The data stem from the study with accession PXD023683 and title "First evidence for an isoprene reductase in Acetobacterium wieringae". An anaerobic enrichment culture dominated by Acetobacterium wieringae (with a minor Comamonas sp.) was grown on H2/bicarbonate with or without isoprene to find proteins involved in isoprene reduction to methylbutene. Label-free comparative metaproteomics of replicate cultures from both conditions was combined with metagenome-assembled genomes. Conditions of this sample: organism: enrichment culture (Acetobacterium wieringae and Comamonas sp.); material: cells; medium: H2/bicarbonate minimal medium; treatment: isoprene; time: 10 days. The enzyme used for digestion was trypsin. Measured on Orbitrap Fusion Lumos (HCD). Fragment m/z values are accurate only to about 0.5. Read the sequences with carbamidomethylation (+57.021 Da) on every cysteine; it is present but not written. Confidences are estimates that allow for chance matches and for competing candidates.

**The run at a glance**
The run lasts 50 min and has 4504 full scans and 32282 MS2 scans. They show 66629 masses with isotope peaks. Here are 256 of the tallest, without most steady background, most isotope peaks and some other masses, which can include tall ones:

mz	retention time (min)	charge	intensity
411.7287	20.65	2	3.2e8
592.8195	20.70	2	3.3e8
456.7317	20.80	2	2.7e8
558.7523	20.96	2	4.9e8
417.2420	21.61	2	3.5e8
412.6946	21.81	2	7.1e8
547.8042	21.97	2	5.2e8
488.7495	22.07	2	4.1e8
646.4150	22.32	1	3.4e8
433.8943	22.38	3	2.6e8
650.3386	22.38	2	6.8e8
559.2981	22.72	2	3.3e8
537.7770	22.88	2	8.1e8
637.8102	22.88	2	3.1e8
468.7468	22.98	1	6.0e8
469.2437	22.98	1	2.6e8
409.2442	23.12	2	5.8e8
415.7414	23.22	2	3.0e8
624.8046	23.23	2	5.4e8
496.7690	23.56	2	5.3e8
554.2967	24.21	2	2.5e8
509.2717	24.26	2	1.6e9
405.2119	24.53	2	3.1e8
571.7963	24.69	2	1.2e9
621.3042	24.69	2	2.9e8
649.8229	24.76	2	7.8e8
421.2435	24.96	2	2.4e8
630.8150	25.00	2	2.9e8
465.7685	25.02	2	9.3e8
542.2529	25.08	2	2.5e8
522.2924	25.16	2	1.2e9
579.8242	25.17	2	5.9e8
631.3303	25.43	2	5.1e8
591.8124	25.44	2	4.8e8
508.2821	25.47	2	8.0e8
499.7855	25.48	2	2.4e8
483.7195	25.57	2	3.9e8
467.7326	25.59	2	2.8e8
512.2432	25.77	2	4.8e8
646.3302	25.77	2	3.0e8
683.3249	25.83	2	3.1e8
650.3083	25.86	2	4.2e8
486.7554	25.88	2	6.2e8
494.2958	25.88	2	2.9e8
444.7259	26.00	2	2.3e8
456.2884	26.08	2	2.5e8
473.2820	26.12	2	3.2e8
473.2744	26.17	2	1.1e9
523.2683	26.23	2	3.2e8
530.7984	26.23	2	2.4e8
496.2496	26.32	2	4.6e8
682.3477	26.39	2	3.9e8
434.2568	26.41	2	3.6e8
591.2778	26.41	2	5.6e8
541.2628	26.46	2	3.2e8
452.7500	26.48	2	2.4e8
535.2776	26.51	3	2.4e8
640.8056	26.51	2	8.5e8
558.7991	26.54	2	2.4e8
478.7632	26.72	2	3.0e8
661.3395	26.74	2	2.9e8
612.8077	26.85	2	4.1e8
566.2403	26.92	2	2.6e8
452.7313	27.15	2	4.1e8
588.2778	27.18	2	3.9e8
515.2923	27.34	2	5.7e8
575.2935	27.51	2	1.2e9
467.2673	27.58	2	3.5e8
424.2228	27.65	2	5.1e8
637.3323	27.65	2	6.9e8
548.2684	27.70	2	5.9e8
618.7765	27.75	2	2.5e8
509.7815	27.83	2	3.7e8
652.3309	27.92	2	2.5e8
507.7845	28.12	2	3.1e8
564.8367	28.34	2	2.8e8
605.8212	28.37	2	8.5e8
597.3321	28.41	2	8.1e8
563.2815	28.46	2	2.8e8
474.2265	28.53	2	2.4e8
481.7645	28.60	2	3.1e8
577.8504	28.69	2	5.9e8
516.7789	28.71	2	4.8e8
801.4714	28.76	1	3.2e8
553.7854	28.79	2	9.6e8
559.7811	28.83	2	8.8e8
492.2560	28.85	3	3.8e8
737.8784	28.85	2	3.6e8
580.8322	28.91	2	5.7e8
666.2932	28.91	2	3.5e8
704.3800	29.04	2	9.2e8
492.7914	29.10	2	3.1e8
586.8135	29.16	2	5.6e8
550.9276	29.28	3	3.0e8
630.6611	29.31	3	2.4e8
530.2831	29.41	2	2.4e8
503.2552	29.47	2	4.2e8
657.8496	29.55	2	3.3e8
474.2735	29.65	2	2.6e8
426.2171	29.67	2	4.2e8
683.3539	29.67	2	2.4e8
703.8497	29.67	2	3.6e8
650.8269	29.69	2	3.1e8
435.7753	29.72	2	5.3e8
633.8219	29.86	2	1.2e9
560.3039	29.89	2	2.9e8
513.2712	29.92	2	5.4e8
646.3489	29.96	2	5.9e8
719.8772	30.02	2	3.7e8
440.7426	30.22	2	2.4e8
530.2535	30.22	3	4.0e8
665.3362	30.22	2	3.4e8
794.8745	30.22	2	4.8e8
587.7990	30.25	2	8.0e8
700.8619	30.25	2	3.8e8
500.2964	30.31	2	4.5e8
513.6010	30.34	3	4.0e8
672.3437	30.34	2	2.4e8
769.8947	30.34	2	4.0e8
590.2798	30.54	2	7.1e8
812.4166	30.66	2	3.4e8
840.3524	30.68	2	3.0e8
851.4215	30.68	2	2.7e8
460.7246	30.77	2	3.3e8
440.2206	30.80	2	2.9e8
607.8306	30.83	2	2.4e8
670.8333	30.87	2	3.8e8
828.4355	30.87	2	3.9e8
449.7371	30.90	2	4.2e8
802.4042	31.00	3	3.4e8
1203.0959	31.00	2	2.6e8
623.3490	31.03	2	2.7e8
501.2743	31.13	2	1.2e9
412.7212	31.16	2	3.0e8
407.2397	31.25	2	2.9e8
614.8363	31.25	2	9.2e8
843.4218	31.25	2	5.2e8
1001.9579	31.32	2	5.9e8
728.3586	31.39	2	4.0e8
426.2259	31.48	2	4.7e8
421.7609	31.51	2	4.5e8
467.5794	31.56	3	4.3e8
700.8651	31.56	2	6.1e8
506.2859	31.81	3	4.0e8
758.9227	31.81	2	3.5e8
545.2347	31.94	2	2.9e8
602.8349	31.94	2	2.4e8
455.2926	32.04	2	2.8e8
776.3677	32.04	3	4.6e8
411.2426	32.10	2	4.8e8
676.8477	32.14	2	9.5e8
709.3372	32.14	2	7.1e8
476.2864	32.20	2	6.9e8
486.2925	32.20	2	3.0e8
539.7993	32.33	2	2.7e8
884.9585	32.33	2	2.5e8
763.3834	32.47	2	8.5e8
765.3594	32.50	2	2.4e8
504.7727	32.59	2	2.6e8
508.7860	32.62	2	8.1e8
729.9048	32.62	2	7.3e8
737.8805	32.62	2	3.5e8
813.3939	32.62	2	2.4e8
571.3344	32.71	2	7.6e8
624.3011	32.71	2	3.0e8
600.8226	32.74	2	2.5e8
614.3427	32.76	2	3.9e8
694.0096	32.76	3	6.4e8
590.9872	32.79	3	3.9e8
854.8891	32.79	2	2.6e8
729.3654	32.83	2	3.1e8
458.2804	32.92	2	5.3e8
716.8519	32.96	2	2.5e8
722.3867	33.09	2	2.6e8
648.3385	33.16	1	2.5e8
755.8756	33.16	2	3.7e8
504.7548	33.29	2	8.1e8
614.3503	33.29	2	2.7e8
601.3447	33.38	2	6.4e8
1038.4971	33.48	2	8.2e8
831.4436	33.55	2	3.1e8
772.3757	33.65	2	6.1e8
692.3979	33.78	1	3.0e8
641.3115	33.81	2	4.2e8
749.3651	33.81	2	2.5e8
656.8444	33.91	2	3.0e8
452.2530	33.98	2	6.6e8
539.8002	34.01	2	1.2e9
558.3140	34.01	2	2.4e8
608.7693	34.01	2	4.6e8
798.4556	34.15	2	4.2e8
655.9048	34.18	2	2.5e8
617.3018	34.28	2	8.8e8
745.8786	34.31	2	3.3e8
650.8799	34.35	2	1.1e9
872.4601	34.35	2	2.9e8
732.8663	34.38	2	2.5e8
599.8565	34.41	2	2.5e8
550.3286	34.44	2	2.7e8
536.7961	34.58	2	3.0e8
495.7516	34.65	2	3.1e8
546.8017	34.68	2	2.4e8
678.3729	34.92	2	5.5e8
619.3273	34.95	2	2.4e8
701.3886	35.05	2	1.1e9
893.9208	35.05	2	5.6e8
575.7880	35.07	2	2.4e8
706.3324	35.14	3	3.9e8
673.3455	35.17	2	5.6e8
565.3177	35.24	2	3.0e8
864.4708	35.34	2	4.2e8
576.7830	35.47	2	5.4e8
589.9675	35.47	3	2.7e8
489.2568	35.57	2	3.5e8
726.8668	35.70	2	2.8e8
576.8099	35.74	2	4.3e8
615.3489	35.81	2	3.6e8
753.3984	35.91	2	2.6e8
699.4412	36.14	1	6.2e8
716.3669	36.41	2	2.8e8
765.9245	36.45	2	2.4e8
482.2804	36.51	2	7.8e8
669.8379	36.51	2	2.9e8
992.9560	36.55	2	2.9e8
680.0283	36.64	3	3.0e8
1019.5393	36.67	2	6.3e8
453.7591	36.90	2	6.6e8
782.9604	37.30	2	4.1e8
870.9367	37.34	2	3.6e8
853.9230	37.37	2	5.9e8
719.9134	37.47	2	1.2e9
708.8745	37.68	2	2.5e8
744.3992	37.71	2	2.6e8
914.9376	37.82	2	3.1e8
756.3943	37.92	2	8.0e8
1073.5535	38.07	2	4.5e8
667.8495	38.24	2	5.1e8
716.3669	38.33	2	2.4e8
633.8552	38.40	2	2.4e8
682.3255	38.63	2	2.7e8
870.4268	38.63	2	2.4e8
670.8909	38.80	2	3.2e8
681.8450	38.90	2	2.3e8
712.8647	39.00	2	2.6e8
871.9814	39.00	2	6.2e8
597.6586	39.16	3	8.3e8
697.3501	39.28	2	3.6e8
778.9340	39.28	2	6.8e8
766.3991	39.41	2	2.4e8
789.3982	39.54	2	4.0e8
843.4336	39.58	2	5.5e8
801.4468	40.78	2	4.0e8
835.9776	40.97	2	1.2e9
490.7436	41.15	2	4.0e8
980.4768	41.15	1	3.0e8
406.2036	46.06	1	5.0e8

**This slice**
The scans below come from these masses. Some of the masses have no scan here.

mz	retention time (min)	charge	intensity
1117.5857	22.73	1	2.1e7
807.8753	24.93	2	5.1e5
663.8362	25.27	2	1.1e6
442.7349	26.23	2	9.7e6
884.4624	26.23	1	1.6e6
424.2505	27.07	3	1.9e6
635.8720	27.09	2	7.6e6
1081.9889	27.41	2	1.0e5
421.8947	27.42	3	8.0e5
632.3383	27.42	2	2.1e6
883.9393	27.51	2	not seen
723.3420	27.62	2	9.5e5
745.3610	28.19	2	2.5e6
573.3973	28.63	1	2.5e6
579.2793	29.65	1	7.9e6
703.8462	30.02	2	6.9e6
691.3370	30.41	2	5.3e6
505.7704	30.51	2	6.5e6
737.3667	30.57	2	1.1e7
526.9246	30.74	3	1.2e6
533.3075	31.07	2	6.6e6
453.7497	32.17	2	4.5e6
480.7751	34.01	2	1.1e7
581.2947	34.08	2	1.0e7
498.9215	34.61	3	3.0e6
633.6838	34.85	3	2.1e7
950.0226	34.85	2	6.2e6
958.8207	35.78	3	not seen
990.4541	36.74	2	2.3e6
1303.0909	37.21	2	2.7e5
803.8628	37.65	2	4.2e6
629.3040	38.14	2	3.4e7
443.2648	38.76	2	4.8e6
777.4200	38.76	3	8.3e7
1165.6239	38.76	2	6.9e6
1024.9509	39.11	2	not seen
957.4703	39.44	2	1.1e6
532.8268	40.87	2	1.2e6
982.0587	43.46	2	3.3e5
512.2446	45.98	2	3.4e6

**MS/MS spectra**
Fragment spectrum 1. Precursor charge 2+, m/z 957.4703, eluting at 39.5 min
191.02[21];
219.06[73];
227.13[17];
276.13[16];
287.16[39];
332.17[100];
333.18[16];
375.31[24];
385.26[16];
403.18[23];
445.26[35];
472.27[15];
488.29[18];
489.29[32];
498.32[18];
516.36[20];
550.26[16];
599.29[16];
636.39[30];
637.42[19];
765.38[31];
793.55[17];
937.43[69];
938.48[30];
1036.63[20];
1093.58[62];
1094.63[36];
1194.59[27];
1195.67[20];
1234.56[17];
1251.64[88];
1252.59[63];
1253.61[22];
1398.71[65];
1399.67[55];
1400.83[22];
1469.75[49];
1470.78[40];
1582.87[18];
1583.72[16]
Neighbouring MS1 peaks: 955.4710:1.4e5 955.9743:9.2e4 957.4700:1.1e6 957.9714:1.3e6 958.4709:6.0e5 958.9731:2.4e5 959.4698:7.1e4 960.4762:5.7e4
Putative peptide: SMIIAFGTGVGDEFNVEK (prob. 0.99)
Peaks accounted for: 276.13: y2, 375.31: y3, 489.29: y4, 636.39: y5, 765.38: y6, 937.43: y8, 1036.63: y9, 1093.58: y10, 1194.59: y11, 1251.64: y12, 1398.71: y13, 1469.75: y14, 1582.87: y15, 219.06: b2, 332.17: b3, 445.26: b4, 516.36: b5, 472.27: y4-NH3, 1234.56: y12-NH3, 498.32: b5-H2O, 191.02: a2, 488.29: a5, 793.55: a8, 938.48: y8 isotope, 1094.63: y10 isotope, 1195.67: y11 isotope, 1252.59: y12 isotope, 1399.67: y13 isotope, 1470.78: y14 isotope, 1583.72: y15 isotope

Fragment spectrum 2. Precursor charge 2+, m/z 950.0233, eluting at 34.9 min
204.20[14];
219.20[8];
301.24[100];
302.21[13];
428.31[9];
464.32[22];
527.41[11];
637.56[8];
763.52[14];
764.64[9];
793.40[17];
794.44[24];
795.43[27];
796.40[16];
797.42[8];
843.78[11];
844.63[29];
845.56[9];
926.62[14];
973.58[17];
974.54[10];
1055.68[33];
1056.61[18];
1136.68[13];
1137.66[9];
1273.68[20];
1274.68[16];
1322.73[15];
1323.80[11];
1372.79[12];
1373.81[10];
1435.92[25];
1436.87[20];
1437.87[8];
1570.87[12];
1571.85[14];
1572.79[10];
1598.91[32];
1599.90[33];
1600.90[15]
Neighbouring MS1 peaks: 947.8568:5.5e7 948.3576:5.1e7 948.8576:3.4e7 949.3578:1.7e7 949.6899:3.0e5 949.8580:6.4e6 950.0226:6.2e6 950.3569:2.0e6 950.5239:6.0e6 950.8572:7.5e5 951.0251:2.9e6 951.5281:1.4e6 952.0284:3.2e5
Putative peptide: LVSAGVVHYEPLGLYPGK (prob. 0.99)
Peaks accounted for: 204.20: y2, 301.24: y3, 464.32: y4, 844.63: y8, 973.58: y9, 1136.68: y10, 1273.68: y11, 637.56: y11²⁺, 1372.79: y12, 1599.90: y15, 428.31: b5, 527.41: b6, 763.52: b8, 926.62: b9, 1055.68: b10, 1322.73: b13, 1435.92: b14, 1598.91: b15, 764.64: b8 isotope, 845.56: y8 isotope, 974.54: y9 isotope, 1056.61: b10 isotope, 1137.66: y10 isotope, 1274.68: y11 isotope, 1323.80: b13 isotope, 1373.81: y12 isotope, 1436.87: b14 isotope, 1600.90: y15 isotope

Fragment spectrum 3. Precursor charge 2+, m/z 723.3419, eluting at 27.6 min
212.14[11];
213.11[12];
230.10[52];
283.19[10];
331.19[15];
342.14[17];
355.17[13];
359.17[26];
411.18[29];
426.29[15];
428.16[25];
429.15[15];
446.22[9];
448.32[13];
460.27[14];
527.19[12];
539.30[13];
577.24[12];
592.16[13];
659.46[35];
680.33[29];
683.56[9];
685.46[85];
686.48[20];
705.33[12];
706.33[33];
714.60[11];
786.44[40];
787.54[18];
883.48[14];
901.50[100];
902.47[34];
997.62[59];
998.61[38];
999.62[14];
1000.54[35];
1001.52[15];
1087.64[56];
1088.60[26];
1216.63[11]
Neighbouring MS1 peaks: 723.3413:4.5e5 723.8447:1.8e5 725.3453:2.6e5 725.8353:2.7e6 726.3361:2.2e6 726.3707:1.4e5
Putative peptide: DNESVDTPQEALK (prob. 0.99)
Peaks accounted for: 460.27: y4, 685.46: y6, 786.44: y7, 901.50: y8, 1000.54: y9, 1087.64: y10, 1216.63: y11, 230.10: b2, 359.17: b3, 446.22: b4, 883.48: y8-H2O, 212.14: b2-H2O, 213.11: b2-NH3, 342.14: b3-NH3, 428.16: b4-H2O, 527.19: b5-H2O, 331.19: a3 or y3, 714.60: precursor-H2O²⁺, 686.48: y6 isotope, 787.54: y7 isotope, 902.47: y8 isotope, 1001.52: y9 isotope, 1088.60: y10 isotope

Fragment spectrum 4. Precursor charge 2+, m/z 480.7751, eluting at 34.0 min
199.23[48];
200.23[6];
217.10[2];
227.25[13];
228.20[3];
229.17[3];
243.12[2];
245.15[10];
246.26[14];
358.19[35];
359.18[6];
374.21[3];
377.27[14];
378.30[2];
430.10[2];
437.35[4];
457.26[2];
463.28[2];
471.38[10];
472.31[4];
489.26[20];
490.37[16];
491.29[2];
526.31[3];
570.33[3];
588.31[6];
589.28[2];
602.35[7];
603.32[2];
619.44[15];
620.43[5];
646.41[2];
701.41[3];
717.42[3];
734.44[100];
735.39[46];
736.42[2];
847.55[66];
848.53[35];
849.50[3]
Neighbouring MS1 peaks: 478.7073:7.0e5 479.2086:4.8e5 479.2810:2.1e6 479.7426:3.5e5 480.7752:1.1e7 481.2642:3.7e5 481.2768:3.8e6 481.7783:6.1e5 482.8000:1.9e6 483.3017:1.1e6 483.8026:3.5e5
Putative peptide: ILDELMVK (prob. 0.99)
Peaks accounted for: 246.26: y2, 377.27: y3, 490.37: y4, 619.44: y5, 734.44: y6, 847.55: y7, 227.25: b2, 471.38: b4, 602.35: y5-NH3, 717.42: y6-NH3, 199.23: a2, 378.30: y3 isotope, 491.29: y4 isotope, 603.32: y5-NH3 isotope, 620.43: y5 isotope, 735.39: y6 isotope, 848.53: y7 isotope

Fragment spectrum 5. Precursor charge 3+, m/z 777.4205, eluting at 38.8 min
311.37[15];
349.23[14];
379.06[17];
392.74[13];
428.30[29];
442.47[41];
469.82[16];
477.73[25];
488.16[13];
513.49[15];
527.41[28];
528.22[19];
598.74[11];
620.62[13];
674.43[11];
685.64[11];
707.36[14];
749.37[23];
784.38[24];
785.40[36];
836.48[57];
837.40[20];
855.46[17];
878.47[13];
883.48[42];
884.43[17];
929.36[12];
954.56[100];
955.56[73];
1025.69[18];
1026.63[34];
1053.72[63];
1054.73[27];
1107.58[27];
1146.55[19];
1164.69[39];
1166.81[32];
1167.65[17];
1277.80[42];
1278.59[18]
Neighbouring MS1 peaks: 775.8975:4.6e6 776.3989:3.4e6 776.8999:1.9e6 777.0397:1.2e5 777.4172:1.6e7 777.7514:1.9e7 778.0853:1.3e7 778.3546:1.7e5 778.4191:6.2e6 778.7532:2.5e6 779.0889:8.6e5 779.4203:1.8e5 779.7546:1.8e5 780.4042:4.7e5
Putative peptide: LRDQDGVVAVIGGTLSGETLAMK (prob. 0.99)
Peaks accounted for: 349.23: y3, 749.37: y7, 836.48: y8, 1107.58: y11, 1164.69: y12, 1277.80: y13, 513.49: b4, 784.38: b7, 392.74: b7²⁺, 883.48: b8, 442.47: b8²⁺, 954.56: b9, 477.73: b9²⁺, 1053.72: b10, 527.41: b10²⁺, 1166.81: b11, 674.43: y6-H2O, 855.46: a8, 1025.69: a10, 837.40: y8 isotope, 955.56: b9 isotope, 1054.73: b10 isotope, 1167.65: b11 isotope

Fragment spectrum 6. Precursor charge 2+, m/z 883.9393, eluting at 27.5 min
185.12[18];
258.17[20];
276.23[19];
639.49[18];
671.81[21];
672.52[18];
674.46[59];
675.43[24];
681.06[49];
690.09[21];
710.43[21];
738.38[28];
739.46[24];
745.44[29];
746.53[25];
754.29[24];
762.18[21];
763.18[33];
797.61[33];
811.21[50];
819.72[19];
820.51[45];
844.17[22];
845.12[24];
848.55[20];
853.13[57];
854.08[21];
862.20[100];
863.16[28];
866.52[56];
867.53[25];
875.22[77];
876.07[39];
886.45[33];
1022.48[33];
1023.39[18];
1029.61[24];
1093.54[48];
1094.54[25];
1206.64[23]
Putative peptide: ALEESAHFHAPSTIEK (prob. 0.99)
Peaks accounted for: 276.23: y2, 674.46: y6, 745.44: y7, 1029.61: y9, 848.55: y15²⁺, 185.12: b2, 738.38: b7, 1022.48: b9, 1093.54: b10, 639.49: b12²⁺, 690.09: b13²⁺, 811.21: b15²⁺, 258.17: y2-H2O, 710.43: a7, 875.22: precursor-H2O²⁺, 675.43: y6 isotope, 1023.39: b9 isotope, 1094.54: b10 isotope

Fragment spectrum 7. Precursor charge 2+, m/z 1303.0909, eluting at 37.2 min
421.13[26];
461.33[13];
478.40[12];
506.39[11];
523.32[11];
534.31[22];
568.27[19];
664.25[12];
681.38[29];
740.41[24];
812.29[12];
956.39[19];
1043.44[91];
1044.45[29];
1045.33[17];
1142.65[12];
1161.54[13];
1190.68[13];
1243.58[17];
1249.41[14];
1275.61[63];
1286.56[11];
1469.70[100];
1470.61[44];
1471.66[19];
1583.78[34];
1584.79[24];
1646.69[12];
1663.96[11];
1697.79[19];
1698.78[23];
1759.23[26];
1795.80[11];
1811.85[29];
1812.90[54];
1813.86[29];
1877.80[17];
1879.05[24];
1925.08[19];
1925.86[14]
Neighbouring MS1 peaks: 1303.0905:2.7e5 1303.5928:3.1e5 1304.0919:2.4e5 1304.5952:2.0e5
Putative peptide: GYEAIFINNNPETVSTDFDTSDR (prob. 0.99)
Peaks accounted for: 478.40: y4, 740.41: y6, 956.39: y8, 1043.44: y9, 1142.65: y10, 1243.58: y11, 1469.70: y13, 1583.78: y14, 1697.79: y15, 1811.85: y16, 1925.08: y17, 421.13: b4, 534.31: b5, 681.38: b6, 461.33: y4-NH3, 506.39: a5, 1044.45: y9 isotope, 1470.61: y13 isotope, 1584.79: y14 isotope, 1698.78: y15 isotope

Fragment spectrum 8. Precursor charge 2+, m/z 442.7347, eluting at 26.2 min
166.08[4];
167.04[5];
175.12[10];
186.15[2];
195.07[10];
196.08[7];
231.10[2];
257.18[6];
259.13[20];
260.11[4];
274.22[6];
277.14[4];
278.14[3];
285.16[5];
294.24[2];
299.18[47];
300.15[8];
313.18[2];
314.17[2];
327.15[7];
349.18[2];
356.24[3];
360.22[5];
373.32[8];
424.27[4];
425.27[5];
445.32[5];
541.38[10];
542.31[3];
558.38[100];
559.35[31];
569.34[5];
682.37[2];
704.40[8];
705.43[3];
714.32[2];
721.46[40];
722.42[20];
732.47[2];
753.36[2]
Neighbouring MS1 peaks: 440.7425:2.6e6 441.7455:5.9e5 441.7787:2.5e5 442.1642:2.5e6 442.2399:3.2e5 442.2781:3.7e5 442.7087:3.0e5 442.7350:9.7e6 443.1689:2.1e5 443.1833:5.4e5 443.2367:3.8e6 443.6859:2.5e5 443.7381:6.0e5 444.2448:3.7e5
Putative peptide: YYNAVVR (prob. 0.85)
Peaks accounted for: 175.12: y1, 274.22: y2, 373.32: y3, 558.38: y5, 721.46: y6, 327.15: b2, 257.18: y2-NH3, 356.24: y3-NH3, 541.38: y5-NH3, 704.40: y6-NH3, 424.27: b3-NH3, 299.18: a2, 682.37: a6, 542.31: y5-NH3 isotope, 559.35: y5 isotope, 705.43: y6-NH3 isotope, 722.42: y6 isotope

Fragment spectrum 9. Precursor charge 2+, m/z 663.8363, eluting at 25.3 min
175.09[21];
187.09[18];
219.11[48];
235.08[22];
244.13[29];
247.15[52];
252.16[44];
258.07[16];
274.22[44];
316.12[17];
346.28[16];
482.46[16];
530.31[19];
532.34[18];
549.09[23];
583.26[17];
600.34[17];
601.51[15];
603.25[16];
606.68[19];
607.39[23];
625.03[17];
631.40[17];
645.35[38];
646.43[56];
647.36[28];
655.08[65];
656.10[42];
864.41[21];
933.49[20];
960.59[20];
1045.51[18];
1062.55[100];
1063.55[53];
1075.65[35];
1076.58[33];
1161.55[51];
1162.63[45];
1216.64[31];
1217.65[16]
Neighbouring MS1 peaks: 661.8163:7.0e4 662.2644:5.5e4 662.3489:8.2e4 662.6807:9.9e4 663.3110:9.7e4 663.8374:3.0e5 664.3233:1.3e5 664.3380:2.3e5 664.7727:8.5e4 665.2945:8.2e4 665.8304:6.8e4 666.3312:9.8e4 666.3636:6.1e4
Putative peptide: NHDSEIVSVAQK (prob. 0.99)
Peaks accounted for: 346.28: y3, 532.34: y5, 631.40: y6, 316.12: y6²⁺, 960.59: y9, 1075.65: y10, 252.16: b2, 583.26: b5, 235.08: b2-NH3, 864.41: b8-H2O, 655.08: precursor-H2O²⁺

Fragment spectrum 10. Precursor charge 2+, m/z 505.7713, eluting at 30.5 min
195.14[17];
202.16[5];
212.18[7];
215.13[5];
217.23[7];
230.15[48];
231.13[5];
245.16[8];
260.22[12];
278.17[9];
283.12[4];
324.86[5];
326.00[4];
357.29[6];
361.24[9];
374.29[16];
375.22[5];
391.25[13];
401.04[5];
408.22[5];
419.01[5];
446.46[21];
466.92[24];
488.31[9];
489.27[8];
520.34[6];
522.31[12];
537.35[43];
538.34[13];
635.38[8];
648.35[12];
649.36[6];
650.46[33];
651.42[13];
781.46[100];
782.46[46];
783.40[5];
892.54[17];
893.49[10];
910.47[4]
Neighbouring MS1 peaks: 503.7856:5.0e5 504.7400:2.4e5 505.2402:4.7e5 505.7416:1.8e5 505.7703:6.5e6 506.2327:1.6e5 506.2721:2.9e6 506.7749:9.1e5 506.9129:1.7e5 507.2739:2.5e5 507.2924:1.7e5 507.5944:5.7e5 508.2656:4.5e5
Putative peptide: TQMIYNLK (prob. 0.99)
Peaks accounted for: 260.22: y2, 374.29: y3, 537.35: y4, 650.46: y5, 781.46: y6, 391.25: y6²⁺, 230.15: b2, 361.24: b3, 357.29: y3-NH3, 520.34: y4-NH3, 892.54: y7-NH3, 212.18: b2-H2O, 202.16: a2, 375.22: y3 isotope, 538.34: y4 isotope, 651.42: y5 isotope, 782.46: y6 isotope, 893.49: y7-NH3 isotope

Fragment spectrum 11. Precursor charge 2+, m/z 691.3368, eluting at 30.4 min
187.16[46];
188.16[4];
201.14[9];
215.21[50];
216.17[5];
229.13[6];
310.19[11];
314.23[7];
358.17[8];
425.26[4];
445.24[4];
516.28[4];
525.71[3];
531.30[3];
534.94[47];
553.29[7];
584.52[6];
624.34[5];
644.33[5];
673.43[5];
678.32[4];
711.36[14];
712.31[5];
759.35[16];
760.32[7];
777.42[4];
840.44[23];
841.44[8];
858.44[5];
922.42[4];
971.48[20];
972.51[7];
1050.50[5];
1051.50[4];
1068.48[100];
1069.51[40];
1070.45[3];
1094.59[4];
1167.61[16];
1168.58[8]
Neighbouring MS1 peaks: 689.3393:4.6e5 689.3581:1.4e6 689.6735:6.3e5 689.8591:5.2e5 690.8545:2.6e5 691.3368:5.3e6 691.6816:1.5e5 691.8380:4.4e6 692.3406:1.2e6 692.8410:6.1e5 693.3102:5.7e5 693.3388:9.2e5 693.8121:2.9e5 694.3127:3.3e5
Putative peptide: TIVPMESAQDYK (prob. 0.99)
Peaks accounted for: 310.19: y2, 425.26: y3, 553.29: y4, 624.34: y5, 711.36: y6, 840.44: y7, 971.48: y8, 1068.48: y9, 534.94: y9²⁺, 1167.61: y10, 584.52: y10²⁺, 215.21: b2, 314.23: b3, 1050.50: y9-H2O, 187.16: a2, 712.31: y6 isotope, 841.44: y7 isotope, 972.51: y8 isotope, 1069.51: y9 isotope, 1168.58: y10 isotope

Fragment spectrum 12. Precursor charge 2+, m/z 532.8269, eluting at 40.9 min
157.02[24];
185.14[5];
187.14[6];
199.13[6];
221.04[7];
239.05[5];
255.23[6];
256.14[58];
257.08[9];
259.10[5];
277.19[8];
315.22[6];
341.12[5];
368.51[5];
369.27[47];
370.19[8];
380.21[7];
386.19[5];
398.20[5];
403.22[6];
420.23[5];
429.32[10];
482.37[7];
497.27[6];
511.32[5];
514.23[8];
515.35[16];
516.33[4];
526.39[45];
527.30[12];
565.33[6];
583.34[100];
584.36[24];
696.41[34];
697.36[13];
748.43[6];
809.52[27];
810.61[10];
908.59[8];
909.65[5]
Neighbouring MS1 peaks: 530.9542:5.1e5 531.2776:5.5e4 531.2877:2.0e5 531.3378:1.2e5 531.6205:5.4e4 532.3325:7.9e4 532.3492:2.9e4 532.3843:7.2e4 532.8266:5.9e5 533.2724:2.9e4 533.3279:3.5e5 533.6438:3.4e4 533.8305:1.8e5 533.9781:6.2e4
Putative peptide: ALALLDVPPR (prob. 0.99)
Peaks accounted for: 583.34: y5, 696.41: y6, 809.52: y7, 497.27: y9²⁺, 185.14: b2, 256.14: b3, 482.37: b5, 255.23: y2-NH3, 565.33: y5-H2O, 157.02: a2 or y1-H2O, 369.27: y3 or b4, 584.36: y5 isotope, 697.36: y6 isotope, 810.61: y7 isotope

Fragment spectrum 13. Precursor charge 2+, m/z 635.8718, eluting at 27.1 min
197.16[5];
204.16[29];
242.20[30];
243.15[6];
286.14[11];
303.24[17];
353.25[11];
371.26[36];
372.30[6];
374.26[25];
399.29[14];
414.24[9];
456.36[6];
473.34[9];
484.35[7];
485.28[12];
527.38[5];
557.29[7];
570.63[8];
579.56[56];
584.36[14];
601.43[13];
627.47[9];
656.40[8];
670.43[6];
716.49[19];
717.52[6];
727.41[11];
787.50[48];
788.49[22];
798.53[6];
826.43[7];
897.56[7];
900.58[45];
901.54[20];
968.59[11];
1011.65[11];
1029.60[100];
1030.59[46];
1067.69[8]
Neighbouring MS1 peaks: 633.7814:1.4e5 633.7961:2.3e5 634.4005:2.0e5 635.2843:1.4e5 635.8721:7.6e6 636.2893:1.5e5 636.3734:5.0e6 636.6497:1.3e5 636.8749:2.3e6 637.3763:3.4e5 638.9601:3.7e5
Putative peptide: LKEIADQVAVGK (prob. 0.99)
Peaks accounted for: 204.16: y2, 303.24: y3, 374.26: y4, 473.34: y5, 601.43: y6, 716.49: y7, 787.50: y8, 900.58: y9, 1029.60: y10, 579.56: y11²⁺, 242.20: b2, 371.26: b3, 484.35: b4, 670.43: b6, 798.53: b7, 897.56: b8, 968.59: b9, 1067.69: b10, 286.14: y3-NH3, 584.36: y6-NH3, 1011.65: y10-H2O, 353.25: b3-H2O, 527.38: a5, 372.30: b3 isotope, 717.52: y7 isotope, 788.49: y8 isotope, 901.54: y9 isotope, 1030.59: y10 isotope

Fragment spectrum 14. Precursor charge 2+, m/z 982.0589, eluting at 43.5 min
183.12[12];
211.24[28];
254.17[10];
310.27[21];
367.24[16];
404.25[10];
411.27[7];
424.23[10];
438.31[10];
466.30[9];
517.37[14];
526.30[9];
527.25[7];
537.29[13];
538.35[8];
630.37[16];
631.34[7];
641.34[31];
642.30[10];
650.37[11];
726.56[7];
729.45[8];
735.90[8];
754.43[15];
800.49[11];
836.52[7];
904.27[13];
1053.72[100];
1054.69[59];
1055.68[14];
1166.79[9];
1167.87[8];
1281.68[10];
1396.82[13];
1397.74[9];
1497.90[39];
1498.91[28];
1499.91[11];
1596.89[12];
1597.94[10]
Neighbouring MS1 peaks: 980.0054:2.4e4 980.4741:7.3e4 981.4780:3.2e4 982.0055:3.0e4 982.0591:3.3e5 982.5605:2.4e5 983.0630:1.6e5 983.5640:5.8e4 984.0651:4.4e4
Putative peptide: GVPLVTDDIPGVAVIIGEAK (prob. 0.99)
Peaks accounted for: 404.25: y4, 517.37: y5, 630.37: y6, 729.45: y7, 800.49: y8, 1053.72: y11, 1166.79: y12, 1281.68: y13, 641.34: y13²⁺, 1396.82: y14, 1497.90: y15, 1596.89: y16, 904.27: y18²⁺, 254.17: b3, 367.24: b4, 466.30: b5, 438.31: a5, 631.34: y6 isotope, 1054.69: y11 isotope, 1397.74: y14 isotope, 1498.91: y15 isotope, 1597.94: y16 isotope

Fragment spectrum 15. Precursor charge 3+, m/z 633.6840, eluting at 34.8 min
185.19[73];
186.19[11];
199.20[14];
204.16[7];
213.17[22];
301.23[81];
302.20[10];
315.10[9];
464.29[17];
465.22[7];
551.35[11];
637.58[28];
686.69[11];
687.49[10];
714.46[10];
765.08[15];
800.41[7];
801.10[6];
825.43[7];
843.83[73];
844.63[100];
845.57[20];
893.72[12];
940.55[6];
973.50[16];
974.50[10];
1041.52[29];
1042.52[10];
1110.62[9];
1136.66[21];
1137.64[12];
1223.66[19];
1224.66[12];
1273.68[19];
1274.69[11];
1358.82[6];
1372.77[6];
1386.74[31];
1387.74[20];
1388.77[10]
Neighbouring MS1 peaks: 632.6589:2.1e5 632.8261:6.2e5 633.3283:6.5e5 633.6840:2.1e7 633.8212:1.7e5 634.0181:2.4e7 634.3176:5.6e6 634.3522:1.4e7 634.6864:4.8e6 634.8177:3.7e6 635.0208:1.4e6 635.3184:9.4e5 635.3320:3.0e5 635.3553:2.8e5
Same neutral mass as scan 2, at another charge and at about the same time. The peaks in common include scan 2's y3, y4, y8, y9, y10, y11, y11²⁺ and y12.
Putative peptide: LVSAGVVHYEPLGLYPGK (prob. 0.99)
Peaks accounted for: 204.16: y2, 301.23: y3, 464.29: y4, 844.63: y8, 973.50: y9, 1136.66: y10, 1273.68: y11, 637.58: y11²⁺, 1372.77: y12, 686.69: y12²⁺, 765.08: y14²⁺, 843.83: y16²⁺, 893.72: y17²⁺, 213.17: b2, 185.19: a2, 465.22: y4 isotope, 845.57: y8 isotope, 974.50: y9 isotope, 1137.64: y10 isotope, 1274.69: y11 isotope

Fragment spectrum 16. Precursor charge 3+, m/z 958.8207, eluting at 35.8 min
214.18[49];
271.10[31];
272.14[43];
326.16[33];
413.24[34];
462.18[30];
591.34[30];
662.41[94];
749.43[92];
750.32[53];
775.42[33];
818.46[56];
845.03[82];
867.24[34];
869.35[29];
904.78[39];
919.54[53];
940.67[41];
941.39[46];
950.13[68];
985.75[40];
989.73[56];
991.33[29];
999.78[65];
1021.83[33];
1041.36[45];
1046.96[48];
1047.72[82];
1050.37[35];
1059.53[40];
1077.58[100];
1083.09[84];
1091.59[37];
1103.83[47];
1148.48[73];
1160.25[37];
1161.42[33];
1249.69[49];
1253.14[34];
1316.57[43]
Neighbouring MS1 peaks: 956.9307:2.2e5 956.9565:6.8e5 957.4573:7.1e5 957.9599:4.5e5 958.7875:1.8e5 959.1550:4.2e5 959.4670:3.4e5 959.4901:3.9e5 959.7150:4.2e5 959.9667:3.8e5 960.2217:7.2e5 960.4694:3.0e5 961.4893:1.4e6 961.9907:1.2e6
Putative peptide: NVGVGELLN[Deamidated]GLQTETGETALKPYQEGR (prob. 0.65) / NVGVGELLNGLQTETGETALKPYQ[Deamidated]EGR (prob. 0.15) / NVGVGELLNGLQ[Deamidated]TETGETALKPYQEGR (prob. 0.05)
Localization is not certain.
Fragments explained for the first candidate: 749.43: y6, 904.78: y16²⁺, 989.73: y18²⁺, 1046.96: y19²⁺, 1103.83: y20²⁺, 1160.25: y21²⁺, 1253.14: y23²⁺, 271.10: b3, 999.78: b20²⁺, 214.18: b2 or y2-H2O, 750.32: y6 isotope

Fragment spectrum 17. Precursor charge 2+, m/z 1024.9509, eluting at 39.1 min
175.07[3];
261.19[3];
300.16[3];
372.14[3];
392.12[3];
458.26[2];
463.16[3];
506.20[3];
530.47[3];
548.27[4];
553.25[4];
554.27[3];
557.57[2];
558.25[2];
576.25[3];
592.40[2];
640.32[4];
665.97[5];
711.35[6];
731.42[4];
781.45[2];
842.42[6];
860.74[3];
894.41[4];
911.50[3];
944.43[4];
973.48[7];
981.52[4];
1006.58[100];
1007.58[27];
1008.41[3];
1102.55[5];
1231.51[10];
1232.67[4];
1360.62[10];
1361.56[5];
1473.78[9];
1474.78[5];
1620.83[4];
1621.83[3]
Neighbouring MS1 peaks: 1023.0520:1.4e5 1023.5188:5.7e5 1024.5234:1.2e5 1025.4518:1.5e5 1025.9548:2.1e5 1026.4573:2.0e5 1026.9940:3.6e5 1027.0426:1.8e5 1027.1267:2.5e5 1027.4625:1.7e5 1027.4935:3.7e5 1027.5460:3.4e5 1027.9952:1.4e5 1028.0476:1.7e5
Putative peptide: IADEFLEEEMMASGSFSR (prob. 0.99)
Peaks accounted for: 175.07: y1, 553.25: y5, 640.32: y6, 711.35: y7, 842.42: y8, 973.48: y9, 1102.55: y10, 1231.51: y11, 1360.62: y12, 1473.78: y13, 1620.83: y14, 300.16: b3, 576.25: b5, 558.25: b5-H2O, 548.27: a5, 1232.67: y11 isotope, 1361.56: y12 isotope, 1474.78: y13 isotope, 1621.83: y14 isotope

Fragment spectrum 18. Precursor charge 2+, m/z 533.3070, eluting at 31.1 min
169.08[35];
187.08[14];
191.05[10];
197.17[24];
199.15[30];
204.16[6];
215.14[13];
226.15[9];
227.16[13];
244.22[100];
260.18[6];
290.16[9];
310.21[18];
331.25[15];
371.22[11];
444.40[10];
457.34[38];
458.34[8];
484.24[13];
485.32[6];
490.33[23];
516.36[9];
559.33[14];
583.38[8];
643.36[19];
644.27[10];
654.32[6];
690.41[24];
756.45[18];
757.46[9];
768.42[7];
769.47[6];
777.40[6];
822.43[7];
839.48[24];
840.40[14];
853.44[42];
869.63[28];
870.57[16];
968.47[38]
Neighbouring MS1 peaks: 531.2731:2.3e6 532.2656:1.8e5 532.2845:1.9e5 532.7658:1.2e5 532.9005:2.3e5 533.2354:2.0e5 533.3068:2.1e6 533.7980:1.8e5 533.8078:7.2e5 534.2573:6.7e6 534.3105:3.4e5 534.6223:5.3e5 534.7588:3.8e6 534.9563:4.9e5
Putative peptide: LIANAVLTNH (prob. 0.90)
Peaks accounted for: 371.22: y3, 484.24: y4, 583.38: y5, 654.32: y6, 768.42: y7, 839.48: y8, 227.16: b2, 822.43: y8-NH3, 199.15: a2, 840.40: y8 isotope

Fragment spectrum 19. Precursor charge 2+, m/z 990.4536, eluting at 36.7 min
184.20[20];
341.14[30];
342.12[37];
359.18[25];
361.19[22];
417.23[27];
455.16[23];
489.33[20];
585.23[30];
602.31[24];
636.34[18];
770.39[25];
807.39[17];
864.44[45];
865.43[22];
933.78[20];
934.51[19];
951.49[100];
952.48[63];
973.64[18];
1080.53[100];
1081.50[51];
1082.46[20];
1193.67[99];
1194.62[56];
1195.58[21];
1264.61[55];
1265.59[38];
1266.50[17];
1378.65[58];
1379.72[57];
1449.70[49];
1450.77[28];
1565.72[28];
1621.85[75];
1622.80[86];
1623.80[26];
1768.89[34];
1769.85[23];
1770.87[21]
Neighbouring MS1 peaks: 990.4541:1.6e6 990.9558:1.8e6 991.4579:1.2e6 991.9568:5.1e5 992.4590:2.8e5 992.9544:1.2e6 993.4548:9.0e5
Putative peptide: NPFGDANALESGGNFQWR (prob. 0.99)
Peaks accounted for: 361.19: y2, 489.33: y3, 636.34: y4, 807.39: y6, 864.44: y7, 951.49: y8, 1080.53: y9, 1193.67: y10, 1264.61: y11, 1378.65: y12, 1449.70: y13, 1621.85: y15, 1768.89: y16, 933.78: y17²⁺, 359.18: b3, 602.31: b6, 934.51: y8-NH3, 341.14: b3-H2O, 342.12: b3-NH3, 585.23: b6-NH3, 770.39: b8-NH3, 184.20: a2, 865.43: y7 isotope, 952.48: y8 isotope, 1081.50: y9 isotope, 1194.62: y10 isotope, 1265.59: y11 isotope, 1379.72: y12 isotope, 1450.77: y13 isotope, 1622.80: y15 isotope, 1769.85: y16 isotope

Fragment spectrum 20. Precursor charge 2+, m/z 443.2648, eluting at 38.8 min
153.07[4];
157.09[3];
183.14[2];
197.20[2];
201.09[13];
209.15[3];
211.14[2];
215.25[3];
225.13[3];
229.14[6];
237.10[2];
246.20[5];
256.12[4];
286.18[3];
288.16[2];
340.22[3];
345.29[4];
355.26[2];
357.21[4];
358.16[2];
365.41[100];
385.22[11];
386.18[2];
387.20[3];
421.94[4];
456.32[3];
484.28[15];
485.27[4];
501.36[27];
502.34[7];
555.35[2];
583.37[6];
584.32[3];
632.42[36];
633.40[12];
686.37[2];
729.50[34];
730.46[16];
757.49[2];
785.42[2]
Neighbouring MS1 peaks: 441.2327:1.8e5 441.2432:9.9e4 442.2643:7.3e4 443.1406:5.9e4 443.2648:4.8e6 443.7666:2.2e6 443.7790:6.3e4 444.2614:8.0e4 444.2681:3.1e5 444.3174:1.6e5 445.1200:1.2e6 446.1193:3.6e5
Putative peptide: unassigned

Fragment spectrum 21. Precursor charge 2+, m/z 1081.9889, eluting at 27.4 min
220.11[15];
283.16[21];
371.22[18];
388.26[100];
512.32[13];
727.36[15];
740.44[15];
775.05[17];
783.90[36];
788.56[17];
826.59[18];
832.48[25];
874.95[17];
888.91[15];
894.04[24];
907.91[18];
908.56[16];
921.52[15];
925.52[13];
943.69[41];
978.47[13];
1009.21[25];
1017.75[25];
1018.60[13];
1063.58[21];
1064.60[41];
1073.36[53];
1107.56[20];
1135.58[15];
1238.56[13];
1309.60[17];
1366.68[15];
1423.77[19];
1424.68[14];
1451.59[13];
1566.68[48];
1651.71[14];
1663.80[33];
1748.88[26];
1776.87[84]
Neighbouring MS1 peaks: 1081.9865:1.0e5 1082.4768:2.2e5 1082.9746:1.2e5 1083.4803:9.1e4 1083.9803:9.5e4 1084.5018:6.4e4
Putative peptide: YRETNKEGEMAGGPMYAMK (prob. 0.99)
Peaks accounted for: 512.32: y4, 740.44: y6, 925.52: y9, 921.52: b7, 978.47: b8, 1107.56: b9, 1238.56: b10, 1309.60: b11, 1366.68: b12, 1423.77: b13, 1651.71: b15, 826.59: b15²⁺, 907.91: b16²⁺, 943.69: b17²⁺, 1009.21: b18²⁺, 1073.36: precursor-H2O²⁺, 1424.68: b13 isotope

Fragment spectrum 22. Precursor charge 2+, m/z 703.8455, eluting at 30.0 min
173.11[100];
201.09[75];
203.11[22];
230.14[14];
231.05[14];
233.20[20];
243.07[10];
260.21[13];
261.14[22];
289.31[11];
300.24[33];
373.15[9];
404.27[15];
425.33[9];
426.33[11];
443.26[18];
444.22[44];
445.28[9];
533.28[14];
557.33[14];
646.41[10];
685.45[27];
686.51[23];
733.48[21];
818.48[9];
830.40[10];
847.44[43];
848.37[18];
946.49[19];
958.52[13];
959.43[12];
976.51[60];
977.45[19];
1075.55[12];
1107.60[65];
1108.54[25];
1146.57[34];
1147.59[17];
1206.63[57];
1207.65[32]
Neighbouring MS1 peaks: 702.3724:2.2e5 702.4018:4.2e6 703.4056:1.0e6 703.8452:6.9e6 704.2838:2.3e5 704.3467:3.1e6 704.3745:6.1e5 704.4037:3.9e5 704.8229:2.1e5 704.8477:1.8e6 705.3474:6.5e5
Putative peptide: TVVMENSLEDAAK (prob. 0.99)
Peaks accounted for: 289.31: y3, 404.27: y4, 533.28: y5, 646.41: y6, 733.48: y7, 847.44: y8, 976.51: y9, 1107.60: y10, 1206.63: y11, 201.09: b2, 300.24: b3, 830.40: y8-NH3, 958.52: y9-H2O, 173.11: a2, 848.37: y8 isotope, 977.45: y9 isotope, 1108.54: y10 isotope, 1207.65: y11 isotope

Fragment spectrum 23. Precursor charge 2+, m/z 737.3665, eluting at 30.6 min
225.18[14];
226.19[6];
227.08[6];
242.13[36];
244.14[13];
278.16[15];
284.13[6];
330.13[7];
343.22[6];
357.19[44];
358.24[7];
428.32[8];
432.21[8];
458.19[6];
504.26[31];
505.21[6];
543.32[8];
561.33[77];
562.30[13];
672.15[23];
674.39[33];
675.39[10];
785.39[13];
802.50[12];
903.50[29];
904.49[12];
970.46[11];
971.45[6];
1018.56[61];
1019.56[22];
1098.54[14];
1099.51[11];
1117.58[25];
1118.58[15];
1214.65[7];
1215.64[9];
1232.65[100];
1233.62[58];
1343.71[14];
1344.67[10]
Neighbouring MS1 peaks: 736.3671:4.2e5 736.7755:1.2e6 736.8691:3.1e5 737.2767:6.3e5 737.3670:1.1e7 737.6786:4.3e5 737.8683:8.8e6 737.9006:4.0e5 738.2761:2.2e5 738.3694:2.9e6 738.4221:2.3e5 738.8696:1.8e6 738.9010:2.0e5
Putative peptide: LQDVDTQLGPEMK (prob. 0.99)
Peaks accounted for: 278.16: y2, 504.26: y4, 561.33: y5, 674.39: y6, 802.50: y7, 903.50: y8, 1018.56: y9, 1117.58: y10, 1232.65: y11, 242.13: b2, 357.19: b3, 970.46: b9, 785.39: y7-NH3, 1214.65: y11-H2O, 1215.64: y11-NH3, 1343.71: y12-NH3, 225.18: b2-NH3, 428.32: a4, 358.24: b3 isotope, 505.21: y4 isotope, 562.30: y5 isotope, 675.39: y6 isotope, 904.49: y8 isotope, 971.45: b9 isotope, 1019.56: y9 isotope, 1118.58: y10 isotope, 1233.62: y11 isotope, 1344.67: y12-NH3 isotope

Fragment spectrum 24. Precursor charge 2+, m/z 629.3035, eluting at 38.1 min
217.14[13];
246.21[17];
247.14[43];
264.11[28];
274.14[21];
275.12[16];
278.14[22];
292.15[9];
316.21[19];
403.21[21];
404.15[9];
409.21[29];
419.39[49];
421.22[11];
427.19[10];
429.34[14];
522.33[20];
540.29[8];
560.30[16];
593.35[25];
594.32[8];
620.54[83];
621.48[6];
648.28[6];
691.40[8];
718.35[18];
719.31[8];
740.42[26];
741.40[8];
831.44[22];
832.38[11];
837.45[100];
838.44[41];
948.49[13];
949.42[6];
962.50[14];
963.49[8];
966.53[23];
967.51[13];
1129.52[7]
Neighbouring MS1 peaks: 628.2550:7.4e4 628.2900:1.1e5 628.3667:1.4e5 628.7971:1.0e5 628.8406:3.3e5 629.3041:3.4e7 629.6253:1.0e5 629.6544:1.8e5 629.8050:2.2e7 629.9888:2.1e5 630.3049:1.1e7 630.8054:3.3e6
Putative peptide: QYEPFALMMK (prob. 0.99)
Peaks accounted for: 278.14: y2, 409.21: y3, 522.33: y4, 593.35: y5, 740.42: y6, 837.45: y7, 419.39: y7²⁺, 966.53: y8, 1129.52: y9, 292.15: b2, 421.22: b3, 948.49: y8-H2O, 274.14: b2-H2O, 403.21: b3-H2O, 648.28: b5-NH3, 718.35: b6-H2O, 831.44: b7-H2O, 962.50: b8-H2O, 264.11: a2, 620.54: precursor-H2O²⁺, 594.32: y5 isotope, 741.40: y6 isotope, 838.44: y7 isotope, 967.51: y8 isotope

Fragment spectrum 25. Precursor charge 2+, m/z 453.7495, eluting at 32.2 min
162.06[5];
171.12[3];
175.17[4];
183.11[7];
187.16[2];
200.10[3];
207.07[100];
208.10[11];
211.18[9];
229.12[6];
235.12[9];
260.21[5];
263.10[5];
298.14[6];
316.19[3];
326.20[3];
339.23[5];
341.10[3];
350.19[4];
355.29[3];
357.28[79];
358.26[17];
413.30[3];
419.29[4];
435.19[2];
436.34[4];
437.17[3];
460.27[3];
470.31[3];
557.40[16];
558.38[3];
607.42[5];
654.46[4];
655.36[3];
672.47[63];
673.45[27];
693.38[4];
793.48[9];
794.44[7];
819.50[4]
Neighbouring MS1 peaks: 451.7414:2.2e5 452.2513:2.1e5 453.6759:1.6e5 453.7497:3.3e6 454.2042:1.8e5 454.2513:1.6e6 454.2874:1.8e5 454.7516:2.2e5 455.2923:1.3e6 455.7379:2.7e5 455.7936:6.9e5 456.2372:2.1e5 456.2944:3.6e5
Putative peptide: SFDSIPLK (prob. 0.99)
Peaks accounted for: 260.21: y2, 357.28: y3, 470.31: y4, 557.40: y5, 672.47: y6, 819.50: y7, 235.12: b2, 350.19: b3, 437.17: b4, 339.23: y3-H2O, 654.46: y6-H2O, 419.29: b4-H2O, 207.07: a2, 358.26: y3 isotope, 558.38: y5 isotope, 673.45: y6 isotope

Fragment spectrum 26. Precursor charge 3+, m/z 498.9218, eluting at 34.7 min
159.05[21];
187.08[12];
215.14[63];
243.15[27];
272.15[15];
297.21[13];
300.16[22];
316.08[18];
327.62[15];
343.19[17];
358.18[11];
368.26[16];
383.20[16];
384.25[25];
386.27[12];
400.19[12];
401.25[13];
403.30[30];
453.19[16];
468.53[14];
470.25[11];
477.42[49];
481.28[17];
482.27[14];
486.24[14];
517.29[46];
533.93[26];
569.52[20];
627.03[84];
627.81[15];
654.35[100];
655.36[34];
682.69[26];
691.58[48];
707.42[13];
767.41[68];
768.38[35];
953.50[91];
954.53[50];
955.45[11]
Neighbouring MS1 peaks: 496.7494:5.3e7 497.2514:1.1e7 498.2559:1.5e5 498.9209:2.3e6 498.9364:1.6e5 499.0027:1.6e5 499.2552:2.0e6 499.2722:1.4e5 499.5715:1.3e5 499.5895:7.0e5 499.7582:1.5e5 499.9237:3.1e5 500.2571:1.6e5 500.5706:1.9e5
Putative peptide: LEDAIWLHNPMR (prob. 0.99)
Peaks accounted for: 403.30: y3, 517.29: y4, 654.35: y5, 327.62: y5²⁺, 767.41: y6, 384.25: y6²⁺, 953.50: y7, 477.42: y7²⁺, 533.93: y8²⁺, 569.52: y9²⁺, 627.03: y10²⁺, 691.58: y11²⁺, 243.15: b2, 358.18: b3, 386.27: y3-NH3, 215.14: a2, 401.25: a4, 159.05: imm W, 655.36: y5 isotope, 768.38: y6 isotope, 954.53: y7 isotope

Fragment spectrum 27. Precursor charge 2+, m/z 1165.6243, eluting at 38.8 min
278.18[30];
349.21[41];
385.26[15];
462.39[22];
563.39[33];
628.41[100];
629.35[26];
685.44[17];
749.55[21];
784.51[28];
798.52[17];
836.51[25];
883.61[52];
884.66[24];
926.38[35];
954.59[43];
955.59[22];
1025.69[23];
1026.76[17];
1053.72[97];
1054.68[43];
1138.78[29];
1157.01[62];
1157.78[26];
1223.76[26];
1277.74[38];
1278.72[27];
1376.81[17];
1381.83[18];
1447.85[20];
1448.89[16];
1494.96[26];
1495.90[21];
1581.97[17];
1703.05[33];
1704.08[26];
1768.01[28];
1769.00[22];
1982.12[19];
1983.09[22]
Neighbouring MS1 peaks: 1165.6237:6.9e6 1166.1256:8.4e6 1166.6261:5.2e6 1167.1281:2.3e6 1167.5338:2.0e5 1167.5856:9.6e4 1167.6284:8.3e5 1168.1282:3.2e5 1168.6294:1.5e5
Same neutral mass as scan 5, in a different charge state and at about the same time. Shared peaks include scan 5's b7, b8, b9, b10, y3, y7, y8 and y13.
Putative peptide: LRDQDGVVAVIGGTLSGETLAMK (prob. 0.99)
Peaks accounted for: 278.18: y2, 349.21: y3, 462.39: y4, 563.39: y5, 749.55: y7, 836.51: y8, 1277.74: y13, 1376.81: y14, 1447.85: y15, 1703.05: y18, 385.26: b3, 628.41: b5, 685.44: b6, 784.51: b7, 883.61: b8, 954.59: b9, 1053.72: b10, 1223.76: b12, 1381.83: b14, 1494.96: b15, 1581.97: b16, 1768.01: b18, 1982.12: b20, 1025.69: a10, 1138.78: a11, 1157.01: precursor-H2O²⁺, 629.35: b5 isotope, 884.66: b8 isotope, 955.59: b9 isotope, 1054.68: b10 isotope, 1278.72: y13 isotope, 1448.89: y15 isotope, 1495.90: b15 isotope, 1704.08: y18 isotope, 1769.00: b18 isotope, 1983.09: b20 isotope

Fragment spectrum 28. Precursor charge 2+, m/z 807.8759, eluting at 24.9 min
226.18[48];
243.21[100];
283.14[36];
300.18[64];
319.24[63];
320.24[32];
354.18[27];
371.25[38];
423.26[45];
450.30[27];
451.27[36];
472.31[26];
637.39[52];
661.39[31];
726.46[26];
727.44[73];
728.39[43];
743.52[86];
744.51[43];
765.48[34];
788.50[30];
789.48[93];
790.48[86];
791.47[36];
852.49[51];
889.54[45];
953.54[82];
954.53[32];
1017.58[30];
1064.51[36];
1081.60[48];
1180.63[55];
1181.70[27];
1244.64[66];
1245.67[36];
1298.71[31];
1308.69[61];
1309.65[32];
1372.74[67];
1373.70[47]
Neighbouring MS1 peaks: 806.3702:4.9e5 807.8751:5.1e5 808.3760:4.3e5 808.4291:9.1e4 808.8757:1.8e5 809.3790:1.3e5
Putative peptide: NQGAYQTSQTLM[Oxidation]EK (prob. 0.99)
Peaks accounted for: 423.26: y3, 637.39: y5, 765.48: y6, 852.49: y7, 953.54: y8, 1081.60: y9, 1244.64: y10, 1372.74: y12, 243.21: b2, 300.18: b3, 371.25: b4, 226.18: b2-NH3, 283.14: b3-NH3, 354.18: b4-NH3, 954.53: y8 isotope, 1245.67: y10 isotope, 1373.70: y12 isotope

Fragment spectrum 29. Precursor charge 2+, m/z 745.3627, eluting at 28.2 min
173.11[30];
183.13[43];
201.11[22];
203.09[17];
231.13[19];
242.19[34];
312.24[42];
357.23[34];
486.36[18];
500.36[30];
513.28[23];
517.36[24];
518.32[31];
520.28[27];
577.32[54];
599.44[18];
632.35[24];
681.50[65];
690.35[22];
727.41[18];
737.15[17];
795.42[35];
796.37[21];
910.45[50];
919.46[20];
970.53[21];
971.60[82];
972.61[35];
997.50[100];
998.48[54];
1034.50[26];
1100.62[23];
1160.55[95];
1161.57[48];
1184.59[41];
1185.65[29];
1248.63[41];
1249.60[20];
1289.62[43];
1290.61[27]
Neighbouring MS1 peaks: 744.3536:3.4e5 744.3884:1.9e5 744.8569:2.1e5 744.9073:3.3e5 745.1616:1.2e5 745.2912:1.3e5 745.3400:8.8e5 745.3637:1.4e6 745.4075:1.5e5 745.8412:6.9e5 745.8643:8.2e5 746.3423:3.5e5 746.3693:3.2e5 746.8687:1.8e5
Relative to scan 23, the neutral mass is about 15.99 Da heavier. The peaks in common include that scan's b2, b3 and b9. Shifted by that mass: scan 23's y4 to 520.28, y5 to 577.32, y6 to 690.35, y8 to 919.46, y9 to 1034.50.
Putative peptide: LQDVDTQLGPEM[Oxidation]K (prob. 0.99)
Peaks accounted for: 520.28: y4, 577.32: y5, 690.35: y6, 919.46: y8, 1034.50: y9, 1248.63: y11, 242.19: b2, 357.23: b3, 970.53: b9, 737.15: precursor-NH3²⁺, 1249.60: y11 isotope

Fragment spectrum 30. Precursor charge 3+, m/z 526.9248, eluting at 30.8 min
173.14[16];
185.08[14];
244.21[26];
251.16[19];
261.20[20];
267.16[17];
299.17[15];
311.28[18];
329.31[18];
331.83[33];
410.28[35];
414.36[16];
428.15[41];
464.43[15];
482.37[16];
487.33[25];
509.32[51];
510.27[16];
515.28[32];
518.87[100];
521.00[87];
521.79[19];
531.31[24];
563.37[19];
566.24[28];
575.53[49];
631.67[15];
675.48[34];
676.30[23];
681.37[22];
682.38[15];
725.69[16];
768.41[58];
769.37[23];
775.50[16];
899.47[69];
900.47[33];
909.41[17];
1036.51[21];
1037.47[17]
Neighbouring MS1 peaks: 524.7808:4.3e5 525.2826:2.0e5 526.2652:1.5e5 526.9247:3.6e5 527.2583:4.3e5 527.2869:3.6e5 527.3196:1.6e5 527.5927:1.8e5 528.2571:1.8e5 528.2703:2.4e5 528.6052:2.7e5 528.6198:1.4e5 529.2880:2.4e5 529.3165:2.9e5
Putative peptide: QTSIIHMSDEYVR (prob. 0.99)
Peaks accounted for: 566.24: y4, 681.37: y5, 768.41: y6, 899.47: y7, 1036.51: y8, 518.87: y8²⁺, 575.53: y9²⁺, 631.67: y10²⁺, 675.48: y11²⁺, 299.17: b3-H2O, 331.83: b6-H2O²⁺, 521.00: precursor-H2O³⁺, 769.37: y6 isotope, 900.47: y7 isotope, 1037.47: y8 isotope

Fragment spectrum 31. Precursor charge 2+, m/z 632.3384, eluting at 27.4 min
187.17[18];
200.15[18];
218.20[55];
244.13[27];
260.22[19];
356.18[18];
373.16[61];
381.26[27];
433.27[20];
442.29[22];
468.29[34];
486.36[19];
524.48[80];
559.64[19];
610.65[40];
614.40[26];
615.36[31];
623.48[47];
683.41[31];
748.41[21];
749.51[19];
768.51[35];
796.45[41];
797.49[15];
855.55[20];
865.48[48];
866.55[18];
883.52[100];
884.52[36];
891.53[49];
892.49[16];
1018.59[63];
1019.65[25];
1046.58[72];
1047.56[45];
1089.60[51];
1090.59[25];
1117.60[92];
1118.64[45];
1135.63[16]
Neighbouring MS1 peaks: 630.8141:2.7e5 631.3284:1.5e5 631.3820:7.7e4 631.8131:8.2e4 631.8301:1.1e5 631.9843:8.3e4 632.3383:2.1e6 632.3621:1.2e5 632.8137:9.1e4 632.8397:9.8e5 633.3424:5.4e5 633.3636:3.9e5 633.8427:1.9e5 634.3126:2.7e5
Putative peptide: TDRPGGVLSYAK (prob. 0.99)
Peaks accounted for: 218.20: y2, 381.26: y3, 468.29: y4, 891.53: y9, 524.48: y10²⁺, 373.16: b3, 683.41: b7, 796.45: b8, 883.52: b9, 1046.58: b10, 1117.60: b11, 200.15: y2-H2O, 356.18: b3-NH3, 865.48: b9-H2O, 442.29: a4, 855.55: a9, 623.48: precursor-H2O²⁺, 797.49: b8 isotope, 866.55: b9-H2O isotope, 884.52: b9 isotope, 892.49: y9 isotope, 1118.64: b11 isotope

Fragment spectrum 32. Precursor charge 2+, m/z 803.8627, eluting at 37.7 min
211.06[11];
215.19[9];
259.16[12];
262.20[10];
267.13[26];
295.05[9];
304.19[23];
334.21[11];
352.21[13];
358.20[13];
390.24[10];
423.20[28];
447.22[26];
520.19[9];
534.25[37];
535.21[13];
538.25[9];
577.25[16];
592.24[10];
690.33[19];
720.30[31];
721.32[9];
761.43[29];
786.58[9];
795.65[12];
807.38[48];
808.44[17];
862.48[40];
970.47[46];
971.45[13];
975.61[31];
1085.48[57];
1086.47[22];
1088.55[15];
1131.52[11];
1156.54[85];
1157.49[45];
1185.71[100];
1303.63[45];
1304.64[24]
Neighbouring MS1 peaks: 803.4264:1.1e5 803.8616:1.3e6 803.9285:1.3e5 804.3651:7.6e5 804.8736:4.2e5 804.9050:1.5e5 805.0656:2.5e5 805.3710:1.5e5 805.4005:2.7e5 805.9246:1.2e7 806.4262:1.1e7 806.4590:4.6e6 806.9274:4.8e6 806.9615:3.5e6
Putative peptide: VGFFADYSWSGGADK (prob. 0.99)
Peaks accounted for: 262.20: y2, 390.24: y4, 447.22: y5, 534.25: y6, 720.30: y7, 807.38: y8, 970.47: y9, 1085.48: y10, 1156.54: y11, 1303.63: y12, 304.19: b3, 423.20: a4, 535.21: y6 isotope, 721.32: y7 isotope, 808.44: y8 isotope, 971.45: y9 isotope, 1086.47: y10 isotope, 1157.49: y11 isotope, 1304.64: y12 isotope

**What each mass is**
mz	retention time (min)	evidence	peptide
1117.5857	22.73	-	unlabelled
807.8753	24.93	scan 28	NQGAYQTSQTLM[Oxidation]EK
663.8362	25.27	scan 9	NHDSEIVSVAQK
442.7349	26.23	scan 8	YYNAVVR
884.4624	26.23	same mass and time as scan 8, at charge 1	YYNAVVR
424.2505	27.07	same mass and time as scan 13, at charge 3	LKEIADQVAVGK
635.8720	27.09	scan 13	LKEIADQVAVGK
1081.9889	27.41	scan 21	YRETNKEGEMAGGPMYAMK
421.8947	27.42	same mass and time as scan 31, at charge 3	TDRPGGVLSYAK
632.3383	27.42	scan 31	TDRPGGVLSYAK
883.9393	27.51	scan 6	ALEESAHFHAPSTIEK
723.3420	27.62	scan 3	DNESVDTPQEALK
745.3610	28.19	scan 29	LQDVDTQLGPEM[Oxidation]K
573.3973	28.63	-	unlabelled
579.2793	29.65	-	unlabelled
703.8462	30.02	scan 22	TVVMENSLEDAAK
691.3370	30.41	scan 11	TIVPMESAQDYK
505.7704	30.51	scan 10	TQMIYNLK
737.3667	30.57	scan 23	LQDVDTQLGPEMK
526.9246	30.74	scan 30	QTSIIHMSDEYVR
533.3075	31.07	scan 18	LIANAVLTNH
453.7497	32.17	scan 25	SFDSIPLK
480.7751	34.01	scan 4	ILDELMVK
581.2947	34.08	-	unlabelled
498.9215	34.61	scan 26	LEDAIWLHNPMR
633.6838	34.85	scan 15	LVSAGVVHYEPLGLYPGK
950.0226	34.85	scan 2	LVSAGVVHYEPLGLYPGK
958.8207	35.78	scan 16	NVGVGELLN[Deamidated]GLQTETGETALKPYQEGR (site uncertain)
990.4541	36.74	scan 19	NPFGDANALESGGNFQWR
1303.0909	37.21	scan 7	GYEAIFINNNPETVSTDFDTSDR
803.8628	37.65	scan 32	VGFFADYSWSGGADK
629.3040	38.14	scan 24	QYEPFALMMK
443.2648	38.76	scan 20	unlabelled
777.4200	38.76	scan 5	LRDQDGVVAVIGGTLSGETLAMK
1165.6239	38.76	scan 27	LRDQDGVVAVIGGTLSGETLAMK
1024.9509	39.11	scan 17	IADEFLEEEMMASGSFSR
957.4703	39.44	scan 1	SMIIAFGTGVGDEFNVEK
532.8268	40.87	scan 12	ALALLDVPPR
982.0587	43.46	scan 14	GVPLVTDDIPGVAVIIGEAK
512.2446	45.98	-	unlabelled